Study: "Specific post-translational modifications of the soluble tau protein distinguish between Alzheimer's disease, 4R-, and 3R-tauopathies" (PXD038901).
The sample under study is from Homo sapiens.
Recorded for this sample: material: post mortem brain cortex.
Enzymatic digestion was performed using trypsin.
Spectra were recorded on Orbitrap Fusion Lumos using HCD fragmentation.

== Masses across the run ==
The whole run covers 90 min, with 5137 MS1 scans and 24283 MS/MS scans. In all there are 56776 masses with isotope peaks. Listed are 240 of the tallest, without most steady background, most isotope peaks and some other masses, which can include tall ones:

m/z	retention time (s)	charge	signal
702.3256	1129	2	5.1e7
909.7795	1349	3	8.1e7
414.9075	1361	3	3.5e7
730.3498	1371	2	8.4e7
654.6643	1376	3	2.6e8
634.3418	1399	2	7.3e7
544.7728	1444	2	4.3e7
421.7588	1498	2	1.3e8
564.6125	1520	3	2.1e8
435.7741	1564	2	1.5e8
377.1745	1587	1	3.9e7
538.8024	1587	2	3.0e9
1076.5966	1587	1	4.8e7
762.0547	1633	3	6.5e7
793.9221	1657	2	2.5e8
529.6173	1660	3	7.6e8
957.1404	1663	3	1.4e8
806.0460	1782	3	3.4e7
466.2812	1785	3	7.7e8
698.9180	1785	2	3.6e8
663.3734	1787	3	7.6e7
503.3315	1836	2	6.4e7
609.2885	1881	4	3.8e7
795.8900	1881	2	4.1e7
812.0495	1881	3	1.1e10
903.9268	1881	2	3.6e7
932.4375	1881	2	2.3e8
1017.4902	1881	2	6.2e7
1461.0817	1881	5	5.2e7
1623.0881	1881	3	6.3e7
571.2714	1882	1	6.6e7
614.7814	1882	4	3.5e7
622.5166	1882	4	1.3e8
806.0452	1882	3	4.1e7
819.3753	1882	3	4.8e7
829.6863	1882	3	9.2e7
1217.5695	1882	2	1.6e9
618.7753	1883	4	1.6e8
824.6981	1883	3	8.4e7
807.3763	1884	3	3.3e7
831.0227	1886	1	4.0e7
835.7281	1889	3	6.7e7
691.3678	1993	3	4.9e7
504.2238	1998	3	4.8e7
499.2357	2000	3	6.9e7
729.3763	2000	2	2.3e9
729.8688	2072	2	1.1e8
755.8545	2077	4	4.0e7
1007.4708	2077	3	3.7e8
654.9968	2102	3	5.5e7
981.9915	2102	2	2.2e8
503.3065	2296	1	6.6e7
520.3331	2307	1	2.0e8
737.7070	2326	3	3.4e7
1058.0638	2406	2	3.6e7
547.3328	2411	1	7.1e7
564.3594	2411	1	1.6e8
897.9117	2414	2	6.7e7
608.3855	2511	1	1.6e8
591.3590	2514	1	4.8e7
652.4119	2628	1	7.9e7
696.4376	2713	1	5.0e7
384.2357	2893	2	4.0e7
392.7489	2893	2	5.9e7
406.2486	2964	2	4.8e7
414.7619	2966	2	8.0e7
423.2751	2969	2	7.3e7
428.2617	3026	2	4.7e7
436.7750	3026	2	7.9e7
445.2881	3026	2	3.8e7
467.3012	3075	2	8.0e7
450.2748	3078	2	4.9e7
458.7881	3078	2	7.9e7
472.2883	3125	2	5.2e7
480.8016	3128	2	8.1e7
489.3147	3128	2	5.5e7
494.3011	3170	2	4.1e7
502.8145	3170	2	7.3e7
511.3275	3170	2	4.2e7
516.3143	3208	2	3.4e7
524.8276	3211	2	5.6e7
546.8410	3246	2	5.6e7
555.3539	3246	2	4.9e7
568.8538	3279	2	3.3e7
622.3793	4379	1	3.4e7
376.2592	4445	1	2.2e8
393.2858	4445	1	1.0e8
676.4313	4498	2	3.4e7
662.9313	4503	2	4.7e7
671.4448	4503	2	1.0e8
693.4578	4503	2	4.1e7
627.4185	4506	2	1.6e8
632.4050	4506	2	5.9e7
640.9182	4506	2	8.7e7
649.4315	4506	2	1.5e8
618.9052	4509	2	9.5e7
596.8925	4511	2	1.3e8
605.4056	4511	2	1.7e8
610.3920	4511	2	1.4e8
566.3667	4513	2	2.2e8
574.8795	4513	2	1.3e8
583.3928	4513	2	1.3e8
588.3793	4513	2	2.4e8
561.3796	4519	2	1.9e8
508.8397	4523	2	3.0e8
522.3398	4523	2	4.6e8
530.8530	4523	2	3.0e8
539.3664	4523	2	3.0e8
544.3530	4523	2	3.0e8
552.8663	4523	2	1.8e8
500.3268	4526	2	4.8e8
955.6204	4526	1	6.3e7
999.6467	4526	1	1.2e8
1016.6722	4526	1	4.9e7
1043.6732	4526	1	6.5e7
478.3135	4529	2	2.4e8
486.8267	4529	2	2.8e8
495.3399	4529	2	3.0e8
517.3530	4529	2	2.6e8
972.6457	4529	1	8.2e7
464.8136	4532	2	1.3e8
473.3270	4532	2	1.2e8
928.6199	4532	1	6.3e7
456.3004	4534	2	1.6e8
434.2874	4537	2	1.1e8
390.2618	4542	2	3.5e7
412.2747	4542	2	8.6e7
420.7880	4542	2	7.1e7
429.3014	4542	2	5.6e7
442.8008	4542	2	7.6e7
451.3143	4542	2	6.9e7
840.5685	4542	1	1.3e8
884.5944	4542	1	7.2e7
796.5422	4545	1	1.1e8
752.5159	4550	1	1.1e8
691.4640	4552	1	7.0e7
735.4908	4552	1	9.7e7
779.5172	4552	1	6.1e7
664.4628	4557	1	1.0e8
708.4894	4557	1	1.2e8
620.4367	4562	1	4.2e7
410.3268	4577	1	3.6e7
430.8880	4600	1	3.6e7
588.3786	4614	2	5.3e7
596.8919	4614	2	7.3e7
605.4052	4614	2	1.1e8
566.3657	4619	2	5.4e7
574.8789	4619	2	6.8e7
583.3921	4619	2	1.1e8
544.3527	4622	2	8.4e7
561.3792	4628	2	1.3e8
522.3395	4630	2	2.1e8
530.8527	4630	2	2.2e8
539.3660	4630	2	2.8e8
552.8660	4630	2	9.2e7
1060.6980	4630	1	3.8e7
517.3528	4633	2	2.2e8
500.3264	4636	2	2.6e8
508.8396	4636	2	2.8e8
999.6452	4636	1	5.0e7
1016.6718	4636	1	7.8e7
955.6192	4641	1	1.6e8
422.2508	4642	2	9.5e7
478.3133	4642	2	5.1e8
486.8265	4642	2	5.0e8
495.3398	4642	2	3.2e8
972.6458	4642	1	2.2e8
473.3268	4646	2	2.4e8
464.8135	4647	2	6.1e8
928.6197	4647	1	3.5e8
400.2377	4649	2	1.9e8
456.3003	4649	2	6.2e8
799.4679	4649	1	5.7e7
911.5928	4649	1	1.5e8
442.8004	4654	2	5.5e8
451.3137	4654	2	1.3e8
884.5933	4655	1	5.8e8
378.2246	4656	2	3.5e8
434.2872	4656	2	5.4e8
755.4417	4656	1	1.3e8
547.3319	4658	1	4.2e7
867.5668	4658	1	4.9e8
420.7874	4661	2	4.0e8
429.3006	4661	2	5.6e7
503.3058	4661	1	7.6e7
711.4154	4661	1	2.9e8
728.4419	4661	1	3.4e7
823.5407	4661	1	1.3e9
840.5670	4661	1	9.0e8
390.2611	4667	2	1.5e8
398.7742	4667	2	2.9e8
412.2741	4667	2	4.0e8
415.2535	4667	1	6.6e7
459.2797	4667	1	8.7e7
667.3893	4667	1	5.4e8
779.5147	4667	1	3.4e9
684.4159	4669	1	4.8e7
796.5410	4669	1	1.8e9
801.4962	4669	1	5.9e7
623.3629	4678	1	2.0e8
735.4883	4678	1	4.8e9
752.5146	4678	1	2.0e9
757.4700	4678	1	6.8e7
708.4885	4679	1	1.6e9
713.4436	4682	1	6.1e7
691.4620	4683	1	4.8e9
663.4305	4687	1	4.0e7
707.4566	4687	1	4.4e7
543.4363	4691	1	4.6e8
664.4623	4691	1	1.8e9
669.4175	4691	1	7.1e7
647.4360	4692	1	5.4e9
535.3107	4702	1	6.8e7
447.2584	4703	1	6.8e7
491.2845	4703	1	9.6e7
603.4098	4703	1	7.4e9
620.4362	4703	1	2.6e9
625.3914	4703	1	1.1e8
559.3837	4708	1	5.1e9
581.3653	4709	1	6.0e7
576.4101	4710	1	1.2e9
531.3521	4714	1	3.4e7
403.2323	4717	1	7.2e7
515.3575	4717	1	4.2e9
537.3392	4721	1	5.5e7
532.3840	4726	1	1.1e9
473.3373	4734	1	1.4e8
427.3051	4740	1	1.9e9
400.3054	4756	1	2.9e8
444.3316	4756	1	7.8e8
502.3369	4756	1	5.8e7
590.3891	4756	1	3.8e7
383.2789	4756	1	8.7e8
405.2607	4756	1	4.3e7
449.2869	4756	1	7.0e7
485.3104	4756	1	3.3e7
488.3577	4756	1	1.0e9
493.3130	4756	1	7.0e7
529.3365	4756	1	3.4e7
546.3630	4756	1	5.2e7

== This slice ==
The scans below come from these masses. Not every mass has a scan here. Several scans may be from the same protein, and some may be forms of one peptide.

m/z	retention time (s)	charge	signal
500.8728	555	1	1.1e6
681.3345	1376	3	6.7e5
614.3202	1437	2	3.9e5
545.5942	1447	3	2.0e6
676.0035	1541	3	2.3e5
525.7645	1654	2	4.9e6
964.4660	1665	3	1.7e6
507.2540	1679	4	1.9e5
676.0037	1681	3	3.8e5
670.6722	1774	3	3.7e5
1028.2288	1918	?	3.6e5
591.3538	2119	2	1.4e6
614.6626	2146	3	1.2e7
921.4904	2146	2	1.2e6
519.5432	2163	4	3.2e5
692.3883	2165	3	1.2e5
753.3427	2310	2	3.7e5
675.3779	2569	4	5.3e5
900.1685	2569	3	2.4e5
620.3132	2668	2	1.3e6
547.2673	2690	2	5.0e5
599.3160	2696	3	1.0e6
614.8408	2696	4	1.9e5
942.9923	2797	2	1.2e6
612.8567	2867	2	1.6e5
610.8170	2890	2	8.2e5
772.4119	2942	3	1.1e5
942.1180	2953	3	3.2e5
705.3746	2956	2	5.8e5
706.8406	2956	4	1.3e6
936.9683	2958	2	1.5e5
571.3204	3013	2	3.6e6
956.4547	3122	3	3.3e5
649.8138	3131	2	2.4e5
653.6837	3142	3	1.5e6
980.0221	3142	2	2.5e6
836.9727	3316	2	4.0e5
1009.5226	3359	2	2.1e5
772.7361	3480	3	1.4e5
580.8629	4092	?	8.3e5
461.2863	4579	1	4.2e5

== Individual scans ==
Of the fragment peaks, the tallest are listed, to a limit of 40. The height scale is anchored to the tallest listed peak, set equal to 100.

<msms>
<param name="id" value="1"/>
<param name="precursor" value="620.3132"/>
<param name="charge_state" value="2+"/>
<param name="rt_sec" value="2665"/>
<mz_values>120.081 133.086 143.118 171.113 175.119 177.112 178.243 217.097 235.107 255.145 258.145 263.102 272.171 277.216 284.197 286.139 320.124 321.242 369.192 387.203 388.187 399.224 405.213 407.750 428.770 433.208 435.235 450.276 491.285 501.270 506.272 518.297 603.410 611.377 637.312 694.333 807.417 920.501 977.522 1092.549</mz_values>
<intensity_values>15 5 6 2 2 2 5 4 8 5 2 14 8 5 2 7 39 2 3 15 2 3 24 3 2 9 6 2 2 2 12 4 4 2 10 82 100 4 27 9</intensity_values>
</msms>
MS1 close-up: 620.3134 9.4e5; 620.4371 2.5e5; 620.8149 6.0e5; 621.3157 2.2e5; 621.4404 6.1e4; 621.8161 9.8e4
Assigned peaks: 175.12 y1+, 272.17 y2+, 435.24 y3+, 506.27 y4+, 637.31 y5+, 694.33 y6+, 807.42 y7+, 920.50 y8+, 977.52 y9+, 1092.55 y10+, 263.10 b2+, 320.12 b3+, 433.21 b4+, 255.15 y2-NH3+, 235.11 a2+, 405.21 a4+, 143.12 GI-CO internal, 171.11 GI internal, 284.20 GIL internal, 286.14 DGI internal, 399.22 DGIL internal, 120.08 F immonium
Peptide call: FDGILGMAYPR (0.99)
Protein: Cathepsin D (CTSD, P07339)

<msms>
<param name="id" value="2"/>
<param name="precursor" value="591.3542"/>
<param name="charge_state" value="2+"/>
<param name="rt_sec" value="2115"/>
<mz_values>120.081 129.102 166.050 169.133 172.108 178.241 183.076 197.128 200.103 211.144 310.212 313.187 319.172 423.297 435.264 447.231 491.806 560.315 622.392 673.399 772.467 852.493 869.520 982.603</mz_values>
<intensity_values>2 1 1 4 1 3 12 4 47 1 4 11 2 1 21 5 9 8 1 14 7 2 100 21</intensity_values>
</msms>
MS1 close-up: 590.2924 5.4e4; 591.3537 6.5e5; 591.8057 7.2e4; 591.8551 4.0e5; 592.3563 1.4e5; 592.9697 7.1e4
Assigned peaks: 319.17 y3+, 447.23 y4+, 560.32 y5+, 673.40 y6+, 772.47 y7+, 869.52 y8+, 435.26 y8++, 982.60 y9+, 491.81 y9++, 200.10 b2+, 313.19 b3+, 622.39 b6+, 852.49 y8-NH3+, 183.08 b2-NH3+, 172.11 a2+, 169.13 PV-CO internal, 197.13 PV internal, 211.14 LP internal, 310.21 LPV internal, 423.30 LPVL internal
Peptide call: AQLPVLLQSGR (0.99)
Protein: Collagen alpha-1(XXI) chain (COL21A1, Q96P44)

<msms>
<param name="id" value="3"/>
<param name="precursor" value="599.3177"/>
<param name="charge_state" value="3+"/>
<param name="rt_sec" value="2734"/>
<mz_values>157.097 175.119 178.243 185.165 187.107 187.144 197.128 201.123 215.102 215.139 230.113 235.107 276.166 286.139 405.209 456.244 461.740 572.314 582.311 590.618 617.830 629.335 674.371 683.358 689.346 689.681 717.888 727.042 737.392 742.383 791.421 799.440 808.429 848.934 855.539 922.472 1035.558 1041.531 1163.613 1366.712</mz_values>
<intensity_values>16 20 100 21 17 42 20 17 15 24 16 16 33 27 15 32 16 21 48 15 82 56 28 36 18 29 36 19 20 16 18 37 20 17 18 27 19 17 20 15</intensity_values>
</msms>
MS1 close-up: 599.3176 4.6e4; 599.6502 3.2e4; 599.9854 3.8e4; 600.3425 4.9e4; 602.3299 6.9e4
Assigned peaks: 175.12 y1+, 276.17 y2+, 405.21 y3+, 737.39 y6+, 808.43 y7+, 922.47 y8+, 461.74 y8++, 1035.56 y9+, 1163.61 y11+, 582.31 y11++, 617.83 y12++, 674.37 y13++, 717.89 y14++, 791.42 y15++, 848.93 y16++, 215.10 b2+, 1041.53 b11-H2O+, 187.11 a2+, 201.12 SL internal, 235.11 FS internal
Peptide call: VDFSLAGALNAGFKETR (0.99)
Protein: Glial fibrillary acidic protein (GFAP, P14136)

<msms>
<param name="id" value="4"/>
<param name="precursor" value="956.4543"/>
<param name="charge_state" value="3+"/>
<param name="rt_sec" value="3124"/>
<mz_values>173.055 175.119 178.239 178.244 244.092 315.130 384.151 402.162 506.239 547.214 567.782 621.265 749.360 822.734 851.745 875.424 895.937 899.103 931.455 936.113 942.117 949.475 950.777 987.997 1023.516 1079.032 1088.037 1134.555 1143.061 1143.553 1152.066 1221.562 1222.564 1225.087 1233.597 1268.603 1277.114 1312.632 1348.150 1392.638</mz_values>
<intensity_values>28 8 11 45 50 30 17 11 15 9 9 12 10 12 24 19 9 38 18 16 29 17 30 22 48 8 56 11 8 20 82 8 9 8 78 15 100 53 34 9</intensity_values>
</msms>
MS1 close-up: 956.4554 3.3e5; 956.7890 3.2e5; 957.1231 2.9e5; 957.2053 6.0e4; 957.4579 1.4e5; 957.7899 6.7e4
Assigned peaks: 175.12 y1+, 506.24 y4+, 621.27 y5+, 749.36 y6+, 949.48 y8+, 1134.56 y10+, 567.78 y10++, 1392.64 y12+, 895.94 y15++, 931.46 y16++, 988.00 y17++, 1023.52 y18++, 1088.04 y19++, 1152.07 y20++, 1277.11 y22++, 851.75 y22+++, 1312.63 y23++, 875.42 y23+++, 1348.15 y24++, 899.10 y24+++, 173.06 b1+, 244.09 b2+, 315.13 b3+, 402.16 b4+, 1079.03 y19-H2O++, 1143.06 y20-H2O++, 1143.55 y20-NH3++, 1225.09 y21-NH3++, 1268.60 y22-NH3++, 384.15 b4-H2O+, 547.21 b5-H2O+, 950.78 precursor-NH3+++
Peptide call: (+43.01)-EAASYQEALARLEEEGQSLKDEMAR (0.90)
Protein: Glial fibrillary acidic protein (GFAP, P14136)

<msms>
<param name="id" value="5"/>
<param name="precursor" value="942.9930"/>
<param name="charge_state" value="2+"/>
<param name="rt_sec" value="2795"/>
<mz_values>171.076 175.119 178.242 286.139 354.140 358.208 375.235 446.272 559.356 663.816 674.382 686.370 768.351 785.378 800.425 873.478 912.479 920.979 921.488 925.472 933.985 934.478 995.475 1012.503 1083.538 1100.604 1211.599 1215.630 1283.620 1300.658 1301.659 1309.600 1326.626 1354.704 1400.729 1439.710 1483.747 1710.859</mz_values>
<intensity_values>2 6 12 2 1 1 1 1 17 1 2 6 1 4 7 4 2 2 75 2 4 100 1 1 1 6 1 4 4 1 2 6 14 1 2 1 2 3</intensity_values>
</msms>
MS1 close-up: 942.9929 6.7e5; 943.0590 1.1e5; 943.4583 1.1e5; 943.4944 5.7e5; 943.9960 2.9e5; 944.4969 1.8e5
Assigned peaks: 175.12 y1+, 375.24 y3+, 446.27 y4+, 559.36 y5+, 674.38 y6+, 873.48 y8+, 1100.60 y10+, 1215.63 y11+, 686.37 y12++, 800.43 y14++, 286.14 b2+, 785.38 b6+, 1012.50 b8+, 1083.54 b9+, 1211.60 b10+, 1326.63 b11+, 663.82 b11++, 1439.71 b12+, 1710.86 b15+, 358.21 y3-NH3+, 1354.70 y12-NH3+, 1483.75 y13-NH3+, 768.35 b6-NH3+, 995.48 b8-NH3+, 1309.60 b11-NH3+, 933.99 precursor-H2O++, 934.48 precursor-NH3++
Peptide call: (+43.01)-LEVERDNLAQDLATVR (0.75); another sequence or form (0.25)
Protein: Glial fibrillary acidic protein (GFAP, P14136), if the peptide is right

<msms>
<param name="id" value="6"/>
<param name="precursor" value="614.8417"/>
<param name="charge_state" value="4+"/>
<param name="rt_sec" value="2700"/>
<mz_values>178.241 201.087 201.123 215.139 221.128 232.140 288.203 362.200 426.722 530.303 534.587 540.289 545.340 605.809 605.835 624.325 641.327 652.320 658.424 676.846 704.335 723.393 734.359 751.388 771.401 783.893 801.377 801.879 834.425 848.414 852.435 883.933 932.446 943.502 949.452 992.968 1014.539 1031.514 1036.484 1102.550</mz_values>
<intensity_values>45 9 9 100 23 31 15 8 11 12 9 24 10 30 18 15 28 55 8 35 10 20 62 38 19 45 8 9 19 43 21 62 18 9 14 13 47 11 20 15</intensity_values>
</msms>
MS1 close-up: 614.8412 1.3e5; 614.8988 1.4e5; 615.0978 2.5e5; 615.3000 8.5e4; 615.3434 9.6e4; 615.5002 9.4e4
Assigned peaks: 288.20 y2+, 545.34 y4+, 658.42 y5+, 530.30 y19++++, 704.34 b6+, 932.45 b8+, 1031.51 b9+, 1102.55 b10+
Peptide call: (-17.03)-QQVHVELDVAKPDLTAALKEIR (0.90)
Protein: Glial fibrillary acidic protein (GFAP, P14136)

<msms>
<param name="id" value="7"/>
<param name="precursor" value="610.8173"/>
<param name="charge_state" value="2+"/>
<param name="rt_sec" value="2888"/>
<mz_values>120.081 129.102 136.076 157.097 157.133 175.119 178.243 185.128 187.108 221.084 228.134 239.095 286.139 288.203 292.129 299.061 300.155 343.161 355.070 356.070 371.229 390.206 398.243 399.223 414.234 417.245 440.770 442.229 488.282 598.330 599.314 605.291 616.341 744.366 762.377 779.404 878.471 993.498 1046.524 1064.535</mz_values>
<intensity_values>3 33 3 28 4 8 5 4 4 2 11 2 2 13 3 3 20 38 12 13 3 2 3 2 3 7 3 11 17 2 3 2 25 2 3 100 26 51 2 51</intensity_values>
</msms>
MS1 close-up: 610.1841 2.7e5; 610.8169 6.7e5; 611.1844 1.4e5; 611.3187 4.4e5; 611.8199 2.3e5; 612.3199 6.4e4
Assigned peaks: 175.12 y1+, 288.20 y2+, 417.25 y3+, 488.28 y4+, 616.34 y5+, 779.40 y6+, 390.21 y6++, 878.47 y7+, 993.50 y8+, 1064.54 y9+, 157.10 b1+, 228.13 b2+, 343.16 b3+, 442.23 b4+, 605.29 b5+, 1046.52 b9+, 598.33 y5-H2O+, 599.31 y5-NH3+, 762.38 y6-NH3+, 129.10 a1+, 414.23 a4+, 286.14 ADV internal, 292.13 YQ internal, 136.08 Y immonium
Peptide call: (+43.01)-LADVYQAELR (0.90)
Protein: Glial fibrillary acidic protein (GFAP, P14136)

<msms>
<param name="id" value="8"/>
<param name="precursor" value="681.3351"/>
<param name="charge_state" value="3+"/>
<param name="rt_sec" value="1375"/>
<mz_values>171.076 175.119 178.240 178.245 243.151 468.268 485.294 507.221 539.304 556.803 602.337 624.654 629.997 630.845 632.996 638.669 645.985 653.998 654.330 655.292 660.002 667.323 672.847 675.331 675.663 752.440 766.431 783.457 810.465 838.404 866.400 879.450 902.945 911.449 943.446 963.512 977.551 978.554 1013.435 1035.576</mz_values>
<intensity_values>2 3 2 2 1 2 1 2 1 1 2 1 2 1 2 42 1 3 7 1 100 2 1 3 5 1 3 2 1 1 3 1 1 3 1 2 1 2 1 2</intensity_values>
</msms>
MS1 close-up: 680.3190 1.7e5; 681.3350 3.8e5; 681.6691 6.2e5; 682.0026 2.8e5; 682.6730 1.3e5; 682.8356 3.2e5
Assigned peaks: 175.12 y1+, 485.29 y4+, 243.15 y4++, 783.46 y8+, 943.45 y18++, 866.40 b8+, 1013.44 b9+, 507.22 b9++, 468.27 y4-NH3+, 539.30 y5-NH3+, 766.43 y8-NH3+, 911.45 y18-CH4SO++, 838.40 a8+, 660.00 precursor-CH4SO+++, 675.33 precursor-H2O+++, 675.66 precursor-NH3+++
Peptide call: RSYVSSGEM(+15.99)M(+15.99)VGGLAPGRR (0.90)
Protein: Glial fibrillary acidic protein (GFAP, P14136)

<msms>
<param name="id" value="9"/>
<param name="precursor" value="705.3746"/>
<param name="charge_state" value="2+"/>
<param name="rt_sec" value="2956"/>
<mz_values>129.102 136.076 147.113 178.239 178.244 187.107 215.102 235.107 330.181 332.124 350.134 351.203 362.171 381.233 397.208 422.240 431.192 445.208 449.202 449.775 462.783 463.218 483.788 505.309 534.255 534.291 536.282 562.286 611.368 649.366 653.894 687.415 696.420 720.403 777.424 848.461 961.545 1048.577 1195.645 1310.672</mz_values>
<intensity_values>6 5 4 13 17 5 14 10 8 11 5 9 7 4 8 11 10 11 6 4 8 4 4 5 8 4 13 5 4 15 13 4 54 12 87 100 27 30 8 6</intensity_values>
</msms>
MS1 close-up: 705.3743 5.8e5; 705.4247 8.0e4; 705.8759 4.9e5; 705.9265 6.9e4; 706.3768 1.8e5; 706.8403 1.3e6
Relative to scan 3, the neutral mass is about 386.20 Da lighter. The peaks in common include that scan's b2+. Shifted by that mass: that scan's y6+ to 351.20 (y3+ here), y7+ to 422.24 (y4+ here), y8+ to 536.28 (y5+ here), y9+ to 649.37 (y6+ here), y11+ to 777.42 (y8+ here).
Assigned peaks: 147.11 y1+, 351.20 y3+, 422.24 y4+, 536.28 y5+, 649.37 y6+, 720.40 y7+, 777.42 y8+, 848.46 y9+, 961.55 y10+, 1048.58 y11+, 1195.65 y12+, 1310.67 y13+, 215.10 b2+, 362.17 b3+, 449.20 b4+, 562.29 b5+, 129.10 y1-H2O+, 431.19 b4-H2O+, 187.11 a2+, 534.29 a5+, 235.11 FS internal, 332.12 DFS-H2O internal, 350.13 DFS internal, 463.22 DFSL internal
Peptide call: VDFSLAGALNAGFK (0.99)
Protein: Glial fibrillary acidic protein (GFAP, P14136)

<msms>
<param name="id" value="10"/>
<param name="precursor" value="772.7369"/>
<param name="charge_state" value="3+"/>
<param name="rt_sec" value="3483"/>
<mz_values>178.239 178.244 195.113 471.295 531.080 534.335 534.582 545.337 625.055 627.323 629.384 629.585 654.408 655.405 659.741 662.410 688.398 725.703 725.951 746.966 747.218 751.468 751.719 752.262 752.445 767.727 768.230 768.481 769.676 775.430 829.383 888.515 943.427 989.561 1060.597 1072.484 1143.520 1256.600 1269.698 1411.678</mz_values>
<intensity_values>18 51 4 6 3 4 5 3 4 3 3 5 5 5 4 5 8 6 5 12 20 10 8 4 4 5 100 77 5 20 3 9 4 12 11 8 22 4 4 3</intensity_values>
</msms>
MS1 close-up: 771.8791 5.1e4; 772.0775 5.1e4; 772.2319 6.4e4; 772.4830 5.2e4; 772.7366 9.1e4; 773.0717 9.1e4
Assigned peaks: 688.40 y6+, 775.43 y7+, 888.52 y8+, 989.56 y9+, 1060.60 y10+, 627.32 b5+, 829.38 b7+, 1072.48 b9+, 1143.52 b10+, 1256.60 b11+
Peptide call: (+43.01)-FVTHVSDWGALATISTLEAVR (0.35); another sequence or form (0.65)
Protein: Protein CREG1 (CREG1, O75629), if the peptide is right

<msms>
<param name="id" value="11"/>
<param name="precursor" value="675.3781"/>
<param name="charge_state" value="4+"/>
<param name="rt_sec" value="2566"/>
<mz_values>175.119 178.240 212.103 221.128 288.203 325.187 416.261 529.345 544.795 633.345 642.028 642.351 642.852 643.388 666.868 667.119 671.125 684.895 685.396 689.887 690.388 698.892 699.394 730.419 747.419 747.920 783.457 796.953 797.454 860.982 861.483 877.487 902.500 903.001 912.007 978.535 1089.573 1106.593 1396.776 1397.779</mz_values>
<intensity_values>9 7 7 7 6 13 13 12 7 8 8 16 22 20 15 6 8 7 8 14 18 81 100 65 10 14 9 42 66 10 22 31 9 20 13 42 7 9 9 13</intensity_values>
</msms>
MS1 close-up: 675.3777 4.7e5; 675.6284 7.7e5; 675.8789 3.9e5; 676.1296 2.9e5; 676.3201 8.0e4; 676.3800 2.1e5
Assigned peaks: 175.12 y1+, 288.20 y2+, 416.26 y3+, 529.35 y4+, 643.39 y5+, 730.42 y6+, 877.49 y7+, 978.54 y8+, 1106.59 y9+, 642.35 b11++, 1396.78 b12+, 698.89 b12++, 747.42 b13++, 796.95 b14++, 860.98 b15++, 1089.57 y9-NH3+, 544.80 y9-H2O++, 642.85 y11-H2O++, 1397.78 y12-H2O+, 699.39 y12-H2O++, 633.35 b11-H2O++, 689.89 b12-H2O++, 902.50 b16-H2O++, 903.00 b16-NH3++, 671.13 precursor-NH3++++, 325.19 PVQ internal, 690.39 b12-H2O++ M+1, 747.92 b13++ M+1, 797.45 b14++ M+1
Peptide call: KLLEGEENRITIPVQTFSNLQIR (0.99)
Protein: Glial fibrillary acidic protein (GFAP, P14136)

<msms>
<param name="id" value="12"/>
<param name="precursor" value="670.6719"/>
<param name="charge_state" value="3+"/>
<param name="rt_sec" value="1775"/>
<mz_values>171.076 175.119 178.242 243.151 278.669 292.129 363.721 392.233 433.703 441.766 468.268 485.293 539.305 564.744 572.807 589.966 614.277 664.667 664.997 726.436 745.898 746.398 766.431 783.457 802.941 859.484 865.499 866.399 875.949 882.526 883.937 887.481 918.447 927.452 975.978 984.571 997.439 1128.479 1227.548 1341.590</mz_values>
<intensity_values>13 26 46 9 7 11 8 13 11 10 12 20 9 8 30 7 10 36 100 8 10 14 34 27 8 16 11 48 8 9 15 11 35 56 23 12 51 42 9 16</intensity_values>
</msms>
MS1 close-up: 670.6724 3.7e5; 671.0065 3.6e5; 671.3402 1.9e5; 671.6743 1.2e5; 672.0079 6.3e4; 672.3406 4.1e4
Compared with scan 8, this peptide measures about 31.99 Da lighter. Recurring here: scan 8's b8+, y1+, y4+, y4++ and y8+. Moved by the same mass, divided by the ion's charge: scan 8's y18++ to 927.45.
Assigned peaks: 175.12 y1+, 485.29 y4+, 243.15 y4++, 278.67 y5++, 726.44 y7+, 363.72 y7++, 783.46 y8+, 392.23 y8++, 882.53 y9+, 441.77 y9++, 572.81 y11++, 883.94 y17++, 927.45 y18++, 866.40 b8+, 433.70 b8++, 997.44 b9+, 1128.48 b10+, 564.74 b10++, 1227.55 b11+, 614.28 b11++, 1341.59 b13+, 918.45 b18++, 468.27 y4-NH3+, 539.31 y5-NH3+, 766.43 y8-NH3+, 865.50 y9-NH3+, 664.67 precursor-H2O+++, 665.00 precursor-NH3+++
Peptide call: RSYVSSGEMMVGGLAPGRR (0.99)
Protein: Glial fibrillary acidic protein (GFAP, P14136)

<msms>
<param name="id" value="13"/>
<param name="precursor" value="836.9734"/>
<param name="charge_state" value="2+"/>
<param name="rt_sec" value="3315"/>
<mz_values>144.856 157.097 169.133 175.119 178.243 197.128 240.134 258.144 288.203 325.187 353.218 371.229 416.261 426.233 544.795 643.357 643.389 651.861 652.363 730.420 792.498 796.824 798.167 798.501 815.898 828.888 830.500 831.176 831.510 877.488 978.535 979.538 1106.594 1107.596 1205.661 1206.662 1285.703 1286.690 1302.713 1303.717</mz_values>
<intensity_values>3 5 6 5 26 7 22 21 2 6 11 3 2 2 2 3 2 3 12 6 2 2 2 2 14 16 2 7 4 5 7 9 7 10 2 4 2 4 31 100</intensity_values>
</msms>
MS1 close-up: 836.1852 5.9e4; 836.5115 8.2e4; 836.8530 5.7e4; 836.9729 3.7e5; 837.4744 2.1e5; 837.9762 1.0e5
Relative to scan 11, the neutral mass is about 1025.55 Da lighter. The peaks in common include scan 11's y1+, y2+, y3+, y5+, y6+, y7+, y8+ and y9+. Shifted by that mass: that scan's b12+ to 371.23 (b3+ here).
Assigned peaks: 175.12 y1+, 288.20 y2+, 416.26 y3+, 643.39 y5+, 730.42 y6+, 877.49 y7+, 978.54 y8+, 1106.59 y9+, 1205.66 y10+, 1302.71 y11+, 651.86 y11++, 157.10 b1+, 258.14 b2+, 371.23 b3+, 544.80 y9-H2O++, 240.13 b2-H2O+, 353.22 b3-H2O+, 325.19 PVQ internal, 426.23 PVQT internal
Peptide call: (+43.01)-ITIPVQTFSNLQIR (0.85); another sequence or form (0.15)
Protein: Glial fibrillary acidic protein (GFAP, P14136)

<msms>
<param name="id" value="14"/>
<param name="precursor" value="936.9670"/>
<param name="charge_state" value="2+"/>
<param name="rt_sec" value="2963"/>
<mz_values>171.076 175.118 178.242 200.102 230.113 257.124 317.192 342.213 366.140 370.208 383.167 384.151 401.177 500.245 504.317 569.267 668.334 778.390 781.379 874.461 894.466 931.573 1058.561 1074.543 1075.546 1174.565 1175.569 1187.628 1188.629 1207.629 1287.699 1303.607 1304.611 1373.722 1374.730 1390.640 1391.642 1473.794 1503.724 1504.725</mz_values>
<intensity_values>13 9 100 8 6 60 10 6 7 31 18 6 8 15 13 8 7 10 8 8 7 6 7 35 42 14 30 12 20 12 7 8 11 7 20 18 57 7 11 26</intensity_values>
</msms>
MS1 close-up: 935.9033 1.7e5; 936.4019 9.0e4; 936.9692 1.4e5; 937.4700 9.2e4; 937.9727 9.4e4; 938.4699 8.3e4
Assigned peaks: 175.12 y1+, 317.19 y3+, 874.46 y8+, 1174.57 y11+, 1303.61 y12+, 1390.64 y13+, 1503.72 y14+, 200.10 b2+, 257.12 b3+, 370.21 b4+, 342.21 a4+, 1304.61 y12+ M+1
Peptide call: (+43.01)-GVGIISEGNETVEDIAAR (0.85); another sequence or form (0.15)
Protein: Sodium/potassium-transporting ATPase subunit alpha-1 (ATP1A1, P05023) (or a close relative)

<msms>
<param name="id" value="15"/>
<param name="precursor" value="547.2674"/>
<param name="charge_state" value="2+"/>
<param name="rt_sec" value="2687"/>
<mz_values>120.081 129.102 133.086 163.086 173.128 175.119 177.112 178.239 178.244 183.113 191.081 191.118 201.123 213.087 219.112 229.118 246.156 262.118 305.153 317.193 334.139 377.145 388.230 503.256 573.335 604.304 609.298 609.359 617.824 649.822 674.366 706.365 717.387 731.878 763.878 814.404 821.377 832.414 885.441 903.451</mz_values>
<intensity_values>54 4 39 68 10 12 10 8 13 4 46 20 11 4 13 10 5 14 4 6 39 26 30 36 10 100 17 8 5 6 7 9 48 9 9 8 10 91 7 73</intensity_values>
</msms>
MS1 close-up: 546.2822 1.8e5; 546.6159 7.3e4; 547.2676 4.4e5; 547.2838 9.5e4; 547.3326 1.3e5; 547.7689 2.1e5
Assigned peaks: 175.12 y1+, 246.16 y2+, 317.19 y3+, 388.23 y4+, 503.26 y5+, 604.30 y6+, 717.39 y7+, 832.41 y8+, 903.45 y9+, 191.08 b1+, 262.12 b2+, 377.15 b3+, 814.40 y8-H2O+, 885.44 y9-H2O+, 163.09 a1+, 201.12 DL-CO internal, 229.12 DL internal, 120.08 F immonium
Peptide call: (+43.01)-FADLTDAAAR (0.85); another sequence or form (0.15)
Protein: Glial fibrillary acidic protein (GFAP, P14136)

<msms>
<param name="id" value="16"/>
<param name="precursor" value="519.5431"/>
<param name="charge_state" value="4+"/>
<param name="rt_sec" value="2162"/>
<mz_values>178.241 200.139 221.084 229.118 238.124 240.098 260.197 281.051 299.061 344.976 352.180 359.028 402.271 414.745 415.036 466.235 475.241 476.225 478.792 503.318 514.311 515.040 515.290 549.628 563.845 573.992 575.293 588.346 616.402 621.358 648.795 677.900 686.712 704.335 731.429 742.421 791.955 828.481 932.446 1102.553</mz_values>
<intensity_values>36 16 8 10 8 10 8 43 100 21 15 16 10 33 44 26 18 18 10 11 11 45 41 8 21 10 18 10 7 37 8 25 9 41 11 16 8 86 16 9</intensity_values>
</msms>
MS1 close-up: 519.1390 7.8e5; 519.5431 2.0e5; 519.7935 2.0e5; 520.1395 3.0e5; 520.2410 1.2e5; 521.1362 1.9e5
Assigned peaks: 260.20 y2+, 402.27 y4+, 503.32 y5+, 616.40 y6+, 731.43 y7+, 828.48 y8+, 414.75 y8++, 478.79 y9++, 514.31 y10++, 563.85 y11++, 621.36 y12++, 677.90 y13++, 742.42 y14++, 791.96 y15++, 573.99 y16+++, 475.24 b8++, 240.10 b2-NH3+, 476.23 b4-NH3+, 238.12 b4-H2O++, 575.29 b5-NH3+, 704.34 b6-NH3+, 352.18 b6-H2O++, 932.45 b8-NH3+, 466.24 b8-H2O++, 1102.55 b10-NH3+, 515.04 precursor-H2O++++, 515.29 precursor-NH3++++, 200.14 AK internal, 229.12 VE internal
Peptide call: QQVHVELDVAKPDLTAALK (0.99)
Protein: Glial fibrillary acidic protein (GFAP, P14136)

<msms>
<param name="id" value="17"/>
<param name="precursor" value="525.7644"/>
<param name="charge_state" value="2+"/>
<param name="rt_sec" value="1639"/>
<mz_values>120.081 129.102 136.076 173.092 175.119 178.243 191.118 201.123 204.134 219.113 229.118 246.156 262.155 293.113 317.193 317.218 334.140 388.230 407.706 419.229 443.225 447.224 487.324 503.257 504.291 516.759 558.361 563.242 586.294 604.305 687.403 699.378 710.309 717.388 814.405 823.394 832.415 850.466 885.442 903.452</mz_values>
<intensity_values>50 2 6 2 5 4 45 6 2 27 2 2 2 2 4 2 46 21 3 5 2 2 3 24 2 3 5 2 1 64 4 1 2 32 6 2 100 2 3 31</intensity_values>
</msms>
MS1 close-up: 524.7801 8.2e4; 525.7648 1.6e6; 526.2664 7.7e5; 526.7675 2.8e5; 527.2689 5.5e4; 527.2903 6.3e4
Compared with scan 15, this peptide measures about 43.01 Da lighter. Recurring here: scan 15's y2+, y3+, y4+, y5+, y6+, y7+, y8+ and y9+. Shifted by that mass: scan 15's b2+ to 219.11, b3+ to 334.14.
Assigned peaks: 175.12 y1+, 246.16 y2+, 317.19 y3+, 388.23 y4+, 503.26 y5+, 604.31 y6+, 717.39 y7+, 832.42 y8+, 903.45 y9+, 219.11 b2+, 334.14 b3+, 447.22 b4+, 586.29 y6-H2O+, 699.38 y7-H2O+, 814.41 y8-H2O+, 407.71 y8-H2O++, 885.44 y9-H2O+, 443.23 y9-H2O++, 191.12 a2+, 419.23 a4+, 516.76 precursor-H2O++, 201.12 DL-CO internal, 229.12 DL internal, 120.08 F immonium
Peptide call: FADLTDAAAR (0.99)
Protein: Glial fibrillary acidic protein (GFAP, P14136)

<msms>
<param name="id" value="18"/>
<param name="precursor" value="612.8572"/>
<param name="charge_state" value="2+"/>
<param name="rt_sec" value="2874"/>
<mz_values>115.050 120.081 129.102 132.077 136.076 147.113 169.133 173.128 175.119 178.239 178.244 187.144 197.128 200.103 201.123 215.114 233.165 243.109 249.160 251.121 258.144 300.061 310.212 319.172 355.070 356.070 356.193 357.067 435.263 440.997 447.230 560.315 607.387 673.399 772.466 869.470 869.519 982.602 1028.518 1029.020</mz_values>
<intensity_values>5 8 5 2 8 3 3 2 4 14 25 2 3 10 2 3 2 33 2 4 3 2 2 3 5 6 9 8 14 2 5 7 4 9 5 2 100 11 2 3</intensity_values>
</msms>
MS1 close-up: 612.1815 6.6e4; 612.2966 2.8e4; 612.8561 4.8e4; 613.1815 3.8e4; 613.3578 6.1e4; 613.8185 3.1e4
Compared with scan 2, the neutral mass is about 43.01 Da heavier. Shared peaks include that scan's y3+, y4+, y5+, y6+, y7+, y8+, y8++ and y9+. Moved by the same mass: that scan's b2+ to 243.11, b3+ to 356.19.
Assigned peaks: 175.12 y1+, 319.17 y3+, 447.23 y4+, 560.32 y5+, 673.40 y6+, 772.47 y7+, 869.52 y8+, 435.26 y8++, 982.60 y9+, 115.05 b1+, 243.11 b2+, 356.19 b3+, 215.11 a2+, 169.13 PV-CO internal, 197.13 PV internal, 310.21 LPV internal
Peptide call: (+43.01)-AQLPVLLQSGR (0.90)
Protein: Collagen alpha-1(XXI) chain (COL21A1, Q96P44)

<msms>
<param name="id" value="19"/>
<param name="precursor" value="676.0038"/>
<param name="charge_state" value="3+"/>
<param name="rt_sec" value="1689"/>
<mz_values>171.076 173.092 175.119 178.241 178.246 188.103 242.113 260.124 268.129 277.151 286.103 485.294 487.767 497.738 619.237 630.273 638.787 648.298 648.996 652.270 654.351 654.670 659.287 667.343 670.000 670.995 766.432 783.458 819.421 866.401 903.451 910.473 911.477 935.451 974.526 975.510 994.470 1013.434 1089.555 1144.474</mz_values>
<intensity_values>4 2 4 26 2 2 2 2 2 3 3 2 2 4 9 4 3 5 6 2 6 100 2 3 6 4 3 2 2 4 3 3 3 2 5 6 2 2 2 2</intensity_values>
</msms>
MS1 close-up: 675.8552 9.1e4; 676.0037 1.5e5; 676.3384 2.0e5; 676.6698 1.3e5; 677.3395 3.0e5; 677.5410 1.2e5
Compared with scan 8, the neutral mass is about 15.99 Da lighter. Recurring here: that scan's b8+, b9+, y1+, y4+ and y8+. Shifted by that mass, divided by the ion's charge: that scan's y18++ to 935.45.
Assigned peaks: 175.12 y1+, 485.29 y4+, 783.46 y8+, 935.45 y18++, 866.40 b8+, 1013.43 b9+, 1144.47 b10+, 766.43 y8-NH3+, 903.45 y18-CH4SO++, 654.67 precursor-CH4SO+++, 670.00 precursor-H2O+++
Peptide call: RSYVSSGEM(+15.99)MVGGLAPGRR (0.85); another sequence or form (0.15)
Protein: Glial fibrillary acidic protein (GFAP, P14136)

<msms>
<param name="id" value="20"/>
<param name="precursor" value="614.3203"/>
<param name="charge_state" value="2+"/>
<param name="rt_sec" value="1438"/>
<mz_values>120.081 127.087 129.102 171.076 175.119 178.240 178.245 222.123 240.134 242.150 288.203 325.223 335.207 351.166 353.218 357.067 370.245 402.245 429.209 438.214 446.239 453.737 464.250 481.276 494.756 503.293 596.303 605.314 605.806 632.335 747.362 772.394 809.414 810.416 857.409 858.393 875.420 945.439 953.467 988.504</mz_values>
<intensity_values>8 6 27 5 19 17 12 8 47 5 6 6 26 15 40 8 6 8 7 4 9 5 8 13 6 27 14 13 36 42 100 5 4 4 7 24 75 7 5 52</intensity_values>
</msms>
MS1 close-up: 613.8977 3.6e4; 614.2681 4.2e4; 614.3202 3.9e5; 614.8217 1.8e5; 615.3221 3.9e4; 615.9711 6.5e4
Assigned peaks: 175.12 y1+, 288.20 y2+, 402.25 y3+, 503.29 y4+, 632.34 y5+, 747.36 y6+, 875.42 y7+, 438.21 y7++, 988.50 y8+, 494.76 y8++, 240.13 b2+, 353.22 b3+, 481.28 b4+, 596.30 b5+, 857.41 y7-H2O+, 858.39 y7-NH3+, 429.21 y7-H2O++, 222.12 b2-H2O+, 335.21 b3-H2O+, 464.25 b4-NH3+, 325.22 a3+, 605.31 precursor-H2O++, 605.81 precursor-NH3++, 242.15 LQ internal, 370.25 KLQ internal
Peptide call: (-17.03)-QKLQDETNLR (0.99)
Protein: Glial fibrillary acidic protein (GFAP, P14136)

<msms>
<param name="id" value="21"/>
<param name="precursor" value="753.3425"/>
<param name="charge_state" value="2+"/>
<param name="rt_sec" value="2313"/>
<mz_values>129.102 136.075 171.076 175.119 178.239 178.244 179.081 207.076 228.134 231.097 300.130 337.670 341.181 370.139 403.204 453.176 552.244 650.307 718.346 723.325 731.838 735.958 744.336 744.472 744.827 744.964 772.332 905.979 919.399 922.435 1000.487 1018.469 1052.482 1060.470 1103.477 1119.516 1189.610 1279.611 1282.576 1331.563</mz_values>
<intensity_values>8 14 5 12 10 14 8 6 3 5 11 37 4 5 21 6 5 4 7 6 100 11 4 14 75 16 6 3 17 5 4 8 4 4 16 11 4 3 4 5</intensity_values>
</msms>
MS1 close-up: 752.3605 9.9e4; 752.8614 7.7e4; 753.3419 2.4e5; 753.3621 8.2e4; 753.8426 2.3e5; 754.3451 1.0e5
Assigned peaks: 175.12 y1+, 403.20 y3+, 337.67 y5++, 650.31 y10++, 207.08 b1+, 370.14 b2+, 1103.48 b8+, 552.24 b8++, 1331.56 b10+, 772.33 y6-NH3+, 919.40 y7-NH3+, 1018.47 y8-NH3+, 1119.52 y9-NH3+, 1282.58 y10-NH3+, 453.18 b3-H2O+, 179.08 a1+, 744.34 precursor-H2O++, 744.83 precursor-NH3++, 136.08 Y immonium
Peptide call: (+43.01)-YYTVFDRDNNR (0.85); another sequence or form (0.15)
Protein: Cathepsin D (CTSD, P07339)

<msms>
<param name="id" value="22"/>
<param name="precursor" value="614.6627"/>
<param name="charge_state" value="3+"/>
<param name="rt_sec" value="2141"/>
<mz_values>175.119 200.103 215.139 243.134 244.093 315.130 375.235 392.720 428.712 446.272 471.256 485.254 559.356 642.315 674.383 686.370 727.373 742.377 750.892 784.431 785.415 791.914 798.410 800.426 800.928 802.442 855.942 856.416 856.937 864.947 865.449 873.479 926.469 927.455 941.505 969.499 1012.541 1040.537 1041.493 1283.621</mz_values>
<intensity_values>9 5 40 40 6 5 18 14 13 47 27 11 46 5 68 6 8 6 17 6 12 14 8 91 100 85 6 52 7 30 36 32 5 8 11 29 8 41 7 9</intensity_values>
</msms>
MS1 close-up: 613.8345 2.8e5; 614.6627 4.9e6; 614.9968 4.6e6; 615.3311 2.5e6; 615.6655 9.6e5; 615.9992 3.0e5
Assigned peaks: 175.12 y1+, 375.24 y3+, 446.27 y4+, 559.36 y5+, 674.38 y6+, 802.44 y7+, 873.48 y8+, 686.37 y12++, 750.89 y13++, 800.43 y14++, 864.95 y15++, 243.13 b2+, 742.38 b6+, 856.42 b7+, 428.71 b7++, 969.50 b8+, 485.25 b8++, 1040.54 b9+, 1283.62 b11+, 642.32 b11++, 784.43 y7-H2O+, 785.42 y7-NH3+, 392.72 y7-H2O++, 791.91 y14-NH3++, 855.94 y15-H2O++, 215.14 a2+, 941.51 a8+, 1012.54 a9+, 200.10 AQ internal, 244.09 QD internal, 315.13 AQD internal, 800.93 y14++ M+1, 865.45 y15++ M+1
Peptide call: LEVERDNLAQDLATVR (0.99)
Protein: Glial fibrillary acidic protein (GFAP, P14136)

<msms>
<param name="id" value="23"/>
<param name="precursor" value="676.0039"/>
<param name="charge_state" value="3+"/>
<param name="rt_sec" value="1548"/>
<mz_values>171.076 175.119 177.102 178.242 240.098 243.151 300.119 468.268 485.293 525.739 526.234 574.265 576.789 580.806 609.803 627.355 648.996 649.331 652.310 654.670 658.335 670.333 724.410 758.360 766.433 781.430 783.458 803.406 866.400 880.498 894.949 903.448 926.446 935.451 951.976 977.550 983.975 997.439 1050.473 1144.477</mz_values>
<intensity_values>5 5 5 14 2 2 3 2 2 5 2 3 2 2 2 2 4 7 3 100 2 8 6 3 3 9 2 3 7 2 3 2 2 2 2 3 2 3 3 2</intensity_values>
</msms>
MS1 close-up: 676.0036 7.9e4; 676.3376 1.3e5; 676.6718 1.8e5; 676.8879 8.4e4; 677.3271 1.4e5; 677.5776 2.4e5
The same precursor as scan 19, but 2 min earlier. A modification may sit on another residue here, which would move the fragments between the two sites. Recurring here: that scan's b8+, b10+, y1+, y4+, y8+ and y18++.
Assigned peaks: 175.12 y1+, 485.29 y4+, 243.15 y4++, 783.46 y8+, 580.81 y11++, 935.45 y18++, 866.40 b8+, 997.44 b9+, 1144.48 b10+, 926.45 b18++, 468.27 y4-NH3+, 766.43 y8-NH3+, 903.45 y18-CH4SO++, 654.67 precursor-CH4SO+++, 670.33 precursor-NH3+++
Peptide call: RSYVSSGEMM(+15.99)VGGLAPGRR (0.80); RSYVSSGEM(+15.99)MVGGLAPGRR (0.05)
Protein: Glial fibrillary acidic protein (GFAP, P14136)

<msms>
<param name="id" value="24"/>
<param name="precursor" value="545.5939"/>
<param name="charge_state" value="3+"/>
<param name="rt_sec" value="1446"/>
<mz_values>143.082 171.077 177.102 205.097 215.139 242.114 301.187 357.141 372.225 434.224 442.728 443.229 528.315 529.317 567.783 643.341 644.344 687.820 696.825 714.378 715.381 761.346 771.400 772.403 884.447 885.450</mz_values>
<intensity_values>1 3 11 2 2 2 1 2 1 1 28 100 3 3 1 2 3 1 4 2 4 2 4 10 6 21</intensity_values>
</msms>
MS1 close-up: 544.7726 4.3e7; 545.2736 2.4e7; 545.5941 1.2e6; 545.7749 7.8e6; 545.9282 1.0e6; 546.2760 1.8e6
Assigned peaks: 567.78 y10++, 696.83 y12++, 761.35 y13++, 687.82 y12-H2O++, 215.14 a2+
Peptide call: LEEEGQSLKDEMAR (0.60); another sequence or form (0.40)
Protein: Glial fibrillary acidic protein (GFAP, P14136), if the peptide is right

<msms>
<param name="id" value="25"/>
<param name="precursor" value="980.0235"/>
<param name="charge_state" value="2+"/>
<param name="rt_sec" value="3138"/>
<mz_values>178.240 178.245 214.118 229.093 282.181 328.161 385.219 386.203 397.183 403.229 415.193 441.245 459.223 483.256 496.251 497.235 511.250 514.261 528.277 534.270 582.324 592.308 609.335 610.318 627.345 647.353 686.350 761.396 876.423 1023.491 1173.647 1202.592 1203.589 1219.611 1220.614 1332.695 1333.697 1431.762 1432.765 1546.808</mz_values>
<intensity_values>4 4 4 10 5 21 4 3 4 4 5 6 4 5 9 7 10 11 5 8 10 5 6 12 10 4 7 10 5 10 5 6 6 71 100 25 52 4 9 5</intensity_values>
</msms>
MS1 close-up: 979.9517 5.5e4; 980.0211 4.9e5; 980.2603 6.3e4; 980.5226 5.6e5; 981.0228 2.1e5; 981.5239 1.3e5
Assigned peaks: 403.23 y3+, 534.27 y4+, 647.35 y5+, 761.40 y6+, 876.42 y7+, 1023.49 y8+, 1219.61 y10+, 1332.70 y11+, 1431.76 y12+, 528.28 b5+, 627.35 b6+, 385.22 y3-H2O+, 386.20 y3-NH3+, 1202.59 y10-NH3+, 282.18 b3-H2O+, 511.25 b5-NH3+, 609.34 b6-H2O+, 214.12 VN internal, 229.09 NN internal, 328.16 VNN internal, 415.19 SVNN internal, 441.25 NNVL internal, 459.22 PVFD internal, 686.35 PVFDNL internal, 1203.59 y10-NH3+ M+1, 1220.61 y10+ M+1
Peptide call: ISVNNVLPVFDNLMQQK (0.99)
Protein: Cathepsin D (CTSD, P07339)

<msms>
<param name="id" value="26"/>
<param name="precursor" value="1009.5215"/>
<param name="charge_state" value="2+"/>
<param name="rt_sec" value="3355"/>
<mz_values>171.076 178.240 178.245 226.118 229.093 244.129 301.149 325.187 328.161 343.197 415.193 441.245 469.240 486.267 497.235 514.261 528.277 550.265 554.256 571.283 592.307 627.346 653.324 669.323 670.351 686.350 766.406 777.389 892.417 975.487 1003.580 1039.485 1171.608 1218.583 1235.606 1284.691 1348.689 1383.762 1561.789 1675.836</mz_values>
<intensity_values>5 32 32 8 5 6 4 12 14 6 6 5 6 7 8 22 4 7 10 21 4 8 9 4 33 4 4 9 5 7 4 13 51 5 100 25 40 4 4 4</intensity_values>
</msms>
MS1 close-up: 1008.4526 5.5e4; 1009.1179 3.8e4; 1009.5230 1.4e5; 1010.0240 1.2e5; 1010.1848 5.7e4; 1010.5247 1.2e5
Assigned peaks: 550.27 y4+, 777.39 y6+, 892.42 y7+, 1039.49 y8+, 1235.61 y10+, 1348.69 y11+, 1561.79 y13+, 1675.84 y14+, 244.13 b2+, 343.20 b3+, 571.28 b5+, 670.35 b6+, 486.27 y4-CH4SO+, 975.49 y8-CH4SO+, 1171.61 y10-CH4SO+, 1218.58 y10-NH3+, 1284.69 y11-CH4SO+, 1383.76 y12-CH4SO+, 226.12 b2-H2O+, 325.19 b3-H2O+, 554.26 b5-NH3+, 653.32 b6-NH3+, 766.41 b7-NH3+, 229.09 NN internal, 301.15 SVN internal, 328.16 VNN internal, 415.19 SVNN internal, 441.25 NNVL internal, 686.35 PVFDNL internal
Peptide call: (+43.01)-ISVNNVLPVFDNLM(+15.99)QQK (0.65); another sequence or form (0.35)
Protein: Cathepsin D (CTSD, P07339), if the peptide is right

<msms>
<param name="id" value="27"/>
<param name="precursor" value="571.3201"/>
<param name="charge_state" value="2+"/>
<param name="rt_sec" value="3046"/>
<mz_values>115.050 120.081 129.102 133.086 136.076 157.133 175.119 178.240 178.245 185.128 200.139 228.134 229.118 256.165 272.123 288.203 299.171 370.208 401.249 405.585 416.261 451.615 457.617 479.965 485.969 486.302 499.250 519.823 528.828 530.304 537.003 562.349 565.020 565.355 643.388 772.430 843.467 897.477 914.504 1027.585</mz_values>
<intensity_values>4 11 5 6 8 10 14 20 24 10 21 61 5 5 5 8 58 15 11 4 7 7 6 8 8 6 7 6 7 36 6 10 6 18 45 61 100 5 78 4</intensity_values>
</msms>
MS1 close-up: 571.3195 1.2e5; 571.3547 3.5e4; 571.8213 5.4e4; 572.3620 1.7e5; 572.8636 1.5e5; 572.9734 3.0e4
Assigned peaks: 175.12 y1+, 288.20 y2+, 416.26 y3+, 530.30 y4+, 643.39 y5+, 772.43 y6+, 843.47 y7+, 914.50 y8+, 1027.59 y9+, 115.05 b1+, 228.13 b2+, 299.17 b3+, 370.21 b4+, 499.25 b5+, 897.48 y8-NH3+, 200.14 a2+, 157.13 LA-CO internal, 185.13 LA internal, 256.17 LAA internal, 272.12 AAE internal
Peptide call: (+43.01)-ALAAELNQLR (0.90)
Protein: Glial fibrillary acidic protein (GFAP, P14136)

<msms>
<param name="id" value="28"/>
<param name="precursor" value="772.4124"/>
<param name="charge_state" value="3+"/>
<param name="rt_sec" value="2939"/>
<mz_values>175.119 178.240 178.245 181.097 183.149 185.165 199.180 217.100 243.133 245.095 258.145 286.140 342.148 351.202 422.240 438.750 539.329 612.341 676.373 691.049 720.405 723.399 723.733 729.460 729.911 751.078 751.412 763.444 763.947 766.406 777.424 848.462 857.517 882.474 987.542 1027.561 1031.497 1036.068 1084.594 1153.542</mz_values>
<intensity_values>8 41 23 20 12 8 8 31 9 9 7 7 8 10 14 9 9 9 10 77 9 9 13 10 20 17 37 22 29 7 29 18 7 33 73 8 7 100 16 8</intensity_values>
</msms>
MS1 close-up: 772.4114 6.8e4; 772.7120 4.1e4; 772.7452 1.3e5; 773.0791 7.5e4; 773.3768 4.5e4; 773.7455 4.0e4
Against scan 9, the neutral mass is about 905.48 Da heavier. Shared peaks include that scan's y3+, y4+, y7+, y8+ and y9+.
Assigned peaks: 351.20 y3+, 422.24 y4+, 720.41 y7+, 777.42 y8+, 848.46 y9+, 882.47 y17++, 987.54 y19++, 1036.07 y20++, 691.05 y20+++, 1084.59 y21++, 723.40 y21+++, 245.10 b2+, 342.15 b3+, 1027.56 y20-NH3++, 181.10 b2-CH4SO+, 217.10 a2+, 751.08 precursor-CH4SO+++, 766.41 precursor-H2O+++, 723.73 y21+++ M+1, 751.41 precursor-CH4SO+++ M+1
Peptide call: M(+15.99)PPPLPTRVDFSLAGALNAGFK (0.90)
Protein: Glial fibrillary acidic protein (GFAP, P14136)

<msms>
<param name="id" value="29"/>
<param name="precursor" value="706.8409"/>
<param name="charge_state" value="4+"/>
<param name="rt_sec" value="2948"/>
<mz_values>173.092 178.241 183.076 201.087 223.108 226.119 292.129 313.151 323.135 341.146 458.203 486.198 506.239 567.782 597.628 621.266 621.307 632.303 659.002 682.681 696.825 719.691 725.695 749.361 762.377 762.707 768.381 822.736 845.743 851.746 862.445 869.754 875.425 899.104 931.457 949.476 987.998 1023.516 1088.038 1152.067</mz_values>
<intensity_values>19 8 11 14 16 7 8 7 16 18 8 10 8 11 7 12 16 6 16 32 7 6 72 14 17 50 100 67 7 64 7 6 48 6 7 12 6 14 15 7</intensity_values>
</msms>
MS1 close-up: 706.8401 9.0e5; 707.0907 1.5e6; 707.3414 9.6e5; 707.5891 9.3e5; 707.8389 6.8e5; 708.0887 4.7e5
Relative to scan 4, the neutral mass is about 43.01 Da lighter. The peaks in common include scan 4's y16++, y17++, y18++, y19++, y20++, y22+++, y23+++ and y24+++. Shifted by that mass: that scan's b2+ to 201.09.
Assigned peaks: 506.24 y4+, 621.27 y5+, 749.36 y6+, 862.45 y7+, 949.48 y8+, 567.78 y10++, 632.30 y11++, 696.83 y12++, 597.63 y15+++, 931.46 y16++, 621.31 y16+++, 988.00 y17++, 659.00 y17+++, 1023.52 y18++, 682.68 y18+++, 1088.04 y19++, 725.70 y19+++, 1152.07 y20++, 768.38 y20+++, 822.74 y21+++, 851.75 y22+++, 875.43 y23+++, 899.10 y24+++, 201.09 b2+, 183.08 b2-H2O+, 341.15 b4-H2O+, 173.09 a2+, 292.13 YQ internal
Peptide call: EAASYQEALARLEEEGQSLKDEMAR (0.99)
Protein: Glial fibrillary acidic protein (GFAP, P14136)

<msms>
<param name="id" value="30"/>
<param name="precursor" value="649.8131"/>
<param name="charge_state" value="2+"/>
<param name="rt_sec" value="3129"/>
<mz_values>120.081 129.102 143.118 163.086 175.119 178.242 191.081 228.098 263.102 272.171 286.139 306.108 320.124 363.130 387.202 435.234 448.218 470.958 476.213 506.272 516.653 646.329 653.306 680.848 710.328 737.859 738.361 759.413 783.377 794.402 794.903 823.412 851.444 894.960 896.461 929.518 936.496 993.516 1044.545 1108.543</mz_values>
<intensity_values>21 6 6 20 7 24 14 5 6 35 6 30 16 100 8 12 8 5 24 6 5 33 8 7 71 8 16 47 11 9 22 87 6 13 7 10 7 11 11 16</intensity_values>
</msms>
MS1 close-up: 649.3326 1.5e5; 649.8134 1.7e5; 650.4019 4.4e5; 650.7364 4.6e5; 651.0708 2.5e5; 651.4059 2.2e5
Relative to scan 1, the neutral mass is about 59.00 Da heavier. Shared peaks include that scan's y1+, y2+, y3+ and y4+.
Assigned peaks: 175.12 y1+, 272.17 y2+, 435.23 y3+, 506.27 y4+, 653.31 y5+, 710.33 y6+, 823.41 y7+, 936.50 y8+, 993.52 y9+, 1108.54 y10+, 191.08 b1+, 306.11 b2+, 363.13 b3+, 476.21 b4+, 646.33 y6-CH4SO+, 759.41 y7-CH4SO+, 929.52 y9-CH4SO+, 1044.55 y10-CH4SO+, 163.09 a1+, 448.22 a4+, 286.14 DGI internal, 120.08 F immonium
Peptide call: (+43.01)-FDGILGM(+15.99)AYPR (0.90)
Protein: Cathepsin D (CTSD, P07339)

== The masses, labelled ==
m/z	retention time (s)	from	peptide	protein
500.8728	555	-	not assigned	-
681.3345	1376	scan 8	RSYVSSGEM(+15.99)M(+15.99)VGGLAPGRR	GFAP
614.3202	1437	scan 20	(-17.03)-QKLQDETNLR	GFAP
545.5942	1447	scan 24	LEEEGQSLKDEMAR (uncertain)	GFAP, if the peptide is right
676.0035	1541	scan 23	RSYVSSGEMM(+15.99)VGGLAPGRR (site uncertain)	GFAP
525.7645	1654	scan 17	FADLTDAAAR	GFAP
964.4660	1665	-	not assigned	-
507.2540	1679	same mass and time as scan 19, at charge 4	RSYVSSGEM(+15.99)MVGGLAPGRR	GFAP
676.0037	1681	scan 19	RSYVSSGEM(+15.99)MVGGLAPGRR	GFAP
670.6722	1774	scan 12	RSYVSSGEMMVGGLAPGRR	GFAP
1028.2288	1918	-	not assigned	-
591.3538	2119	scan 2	AQLPVLLQSGR	COL21A1
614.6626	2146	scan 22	LEVERDNLAQDLATVR	GFAP
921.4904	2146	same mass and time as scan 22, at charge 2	LEVERDNLAQDLATVR	GFAP
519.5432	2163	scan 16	QQVHVELDVAKPDLTAALK	GFAP
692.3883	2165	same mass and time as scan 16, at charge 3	QQVHVELDVAKPDLTAALK	GFAP
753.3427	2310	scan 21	(+43.01)-YYTVFDRDNNR	CTSD
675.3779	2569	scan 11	KLLEGEENRITIPVQTFSNLQIR	GFAP
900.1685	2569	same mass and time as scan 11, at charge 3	KLLEGEENRITIPVQTFSNLQIR	GFAP
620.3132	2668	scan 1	FDGILGMAYPR	CTSD
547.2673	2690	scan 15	(+43.01)-FADLTDAAAR	GFAP
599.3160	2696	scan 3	VDFSLAGALNAGFKETR	GFAP
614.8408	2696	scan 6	(-17.03)-QQVHVELDVAKPDLTAALKEIR	GFAP
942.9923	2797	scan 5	(+43.01)-LEVERDNLAQDLATVR (uncertain)	GFAP, if the peptide is right
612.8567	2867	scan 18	(+43.01)-AQLPVLLQSGR	COL21A1
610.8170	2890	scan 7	(+43.01)-LADVYQAELR	GFAP
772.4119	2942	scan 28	M(+15.99)PPPLPTRVDFSLAGALNAGFK	GFAP
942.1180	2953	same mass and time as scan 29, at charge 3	EAASYQEALARLEEEGQSLKDEMAR	GFAP
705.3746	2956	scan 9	VDFSLAGALNAGFK	GFAP
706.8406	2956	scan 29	EAASYQEALARLEEEGQSLKDEMAR	GFAP
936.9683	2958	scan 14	(+43.01)-GVGIISEGNETVEDIAAR	ATP1A1 (or a close relative)
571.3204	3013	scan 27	(+43.01)-ALAAELNQLR	GFAP
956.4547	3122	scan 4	(+43.01)-EAASYQEALARLEEEGQSLKDEMAR	GFAP
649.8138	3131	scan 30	(+43.01)-FDGILGM(+15.99)AYPR	CTSD
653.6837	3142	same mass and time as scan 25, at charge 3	ISVNNVLPVFDNLMQQK	CTSD
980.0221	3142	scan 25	ISVNNVLPVFDNLMQQK	CTSD
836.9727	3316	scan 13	(+43.01)-ITIPVQTFSNLQIR	GFAP
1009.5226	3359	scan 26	(+43.01)-ISVNNVLPVFDNLM(+15.99)QQK (uncertain)	CTSD, if the peptide is right
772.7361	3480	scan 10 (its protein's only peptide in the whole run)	(+43.01)-FVTHVSDWGALATISTLEAVR (only a guess)	CREG1, if the peptide is right (rests on one peptide)
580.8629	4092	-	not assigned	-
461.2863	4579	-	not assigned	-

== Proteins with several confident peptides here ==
- Scans 1, 21, 25 and 30: 3 peptides of Cathepsin D (CTSD, P07339). These scans cover residues 195-222 and 393-403 of its 412 residues. Scan 26 may belong here too.
- Scans 3, 4, 6, 7, 8, 9, 11, 12, 13, 15, 16, 17, 19, 20, 22, 23, 27, 28 and 29: 14 peptides of Glial fibrillary acidic protein (GFAP, P14136). These scans cover residues 12-30, 42-66, 96-105, 112-121, 137-162, 218-239, 261-270, 320-344 and 368-390 of its 432 residues. Scans 5 and 24 may belong here too.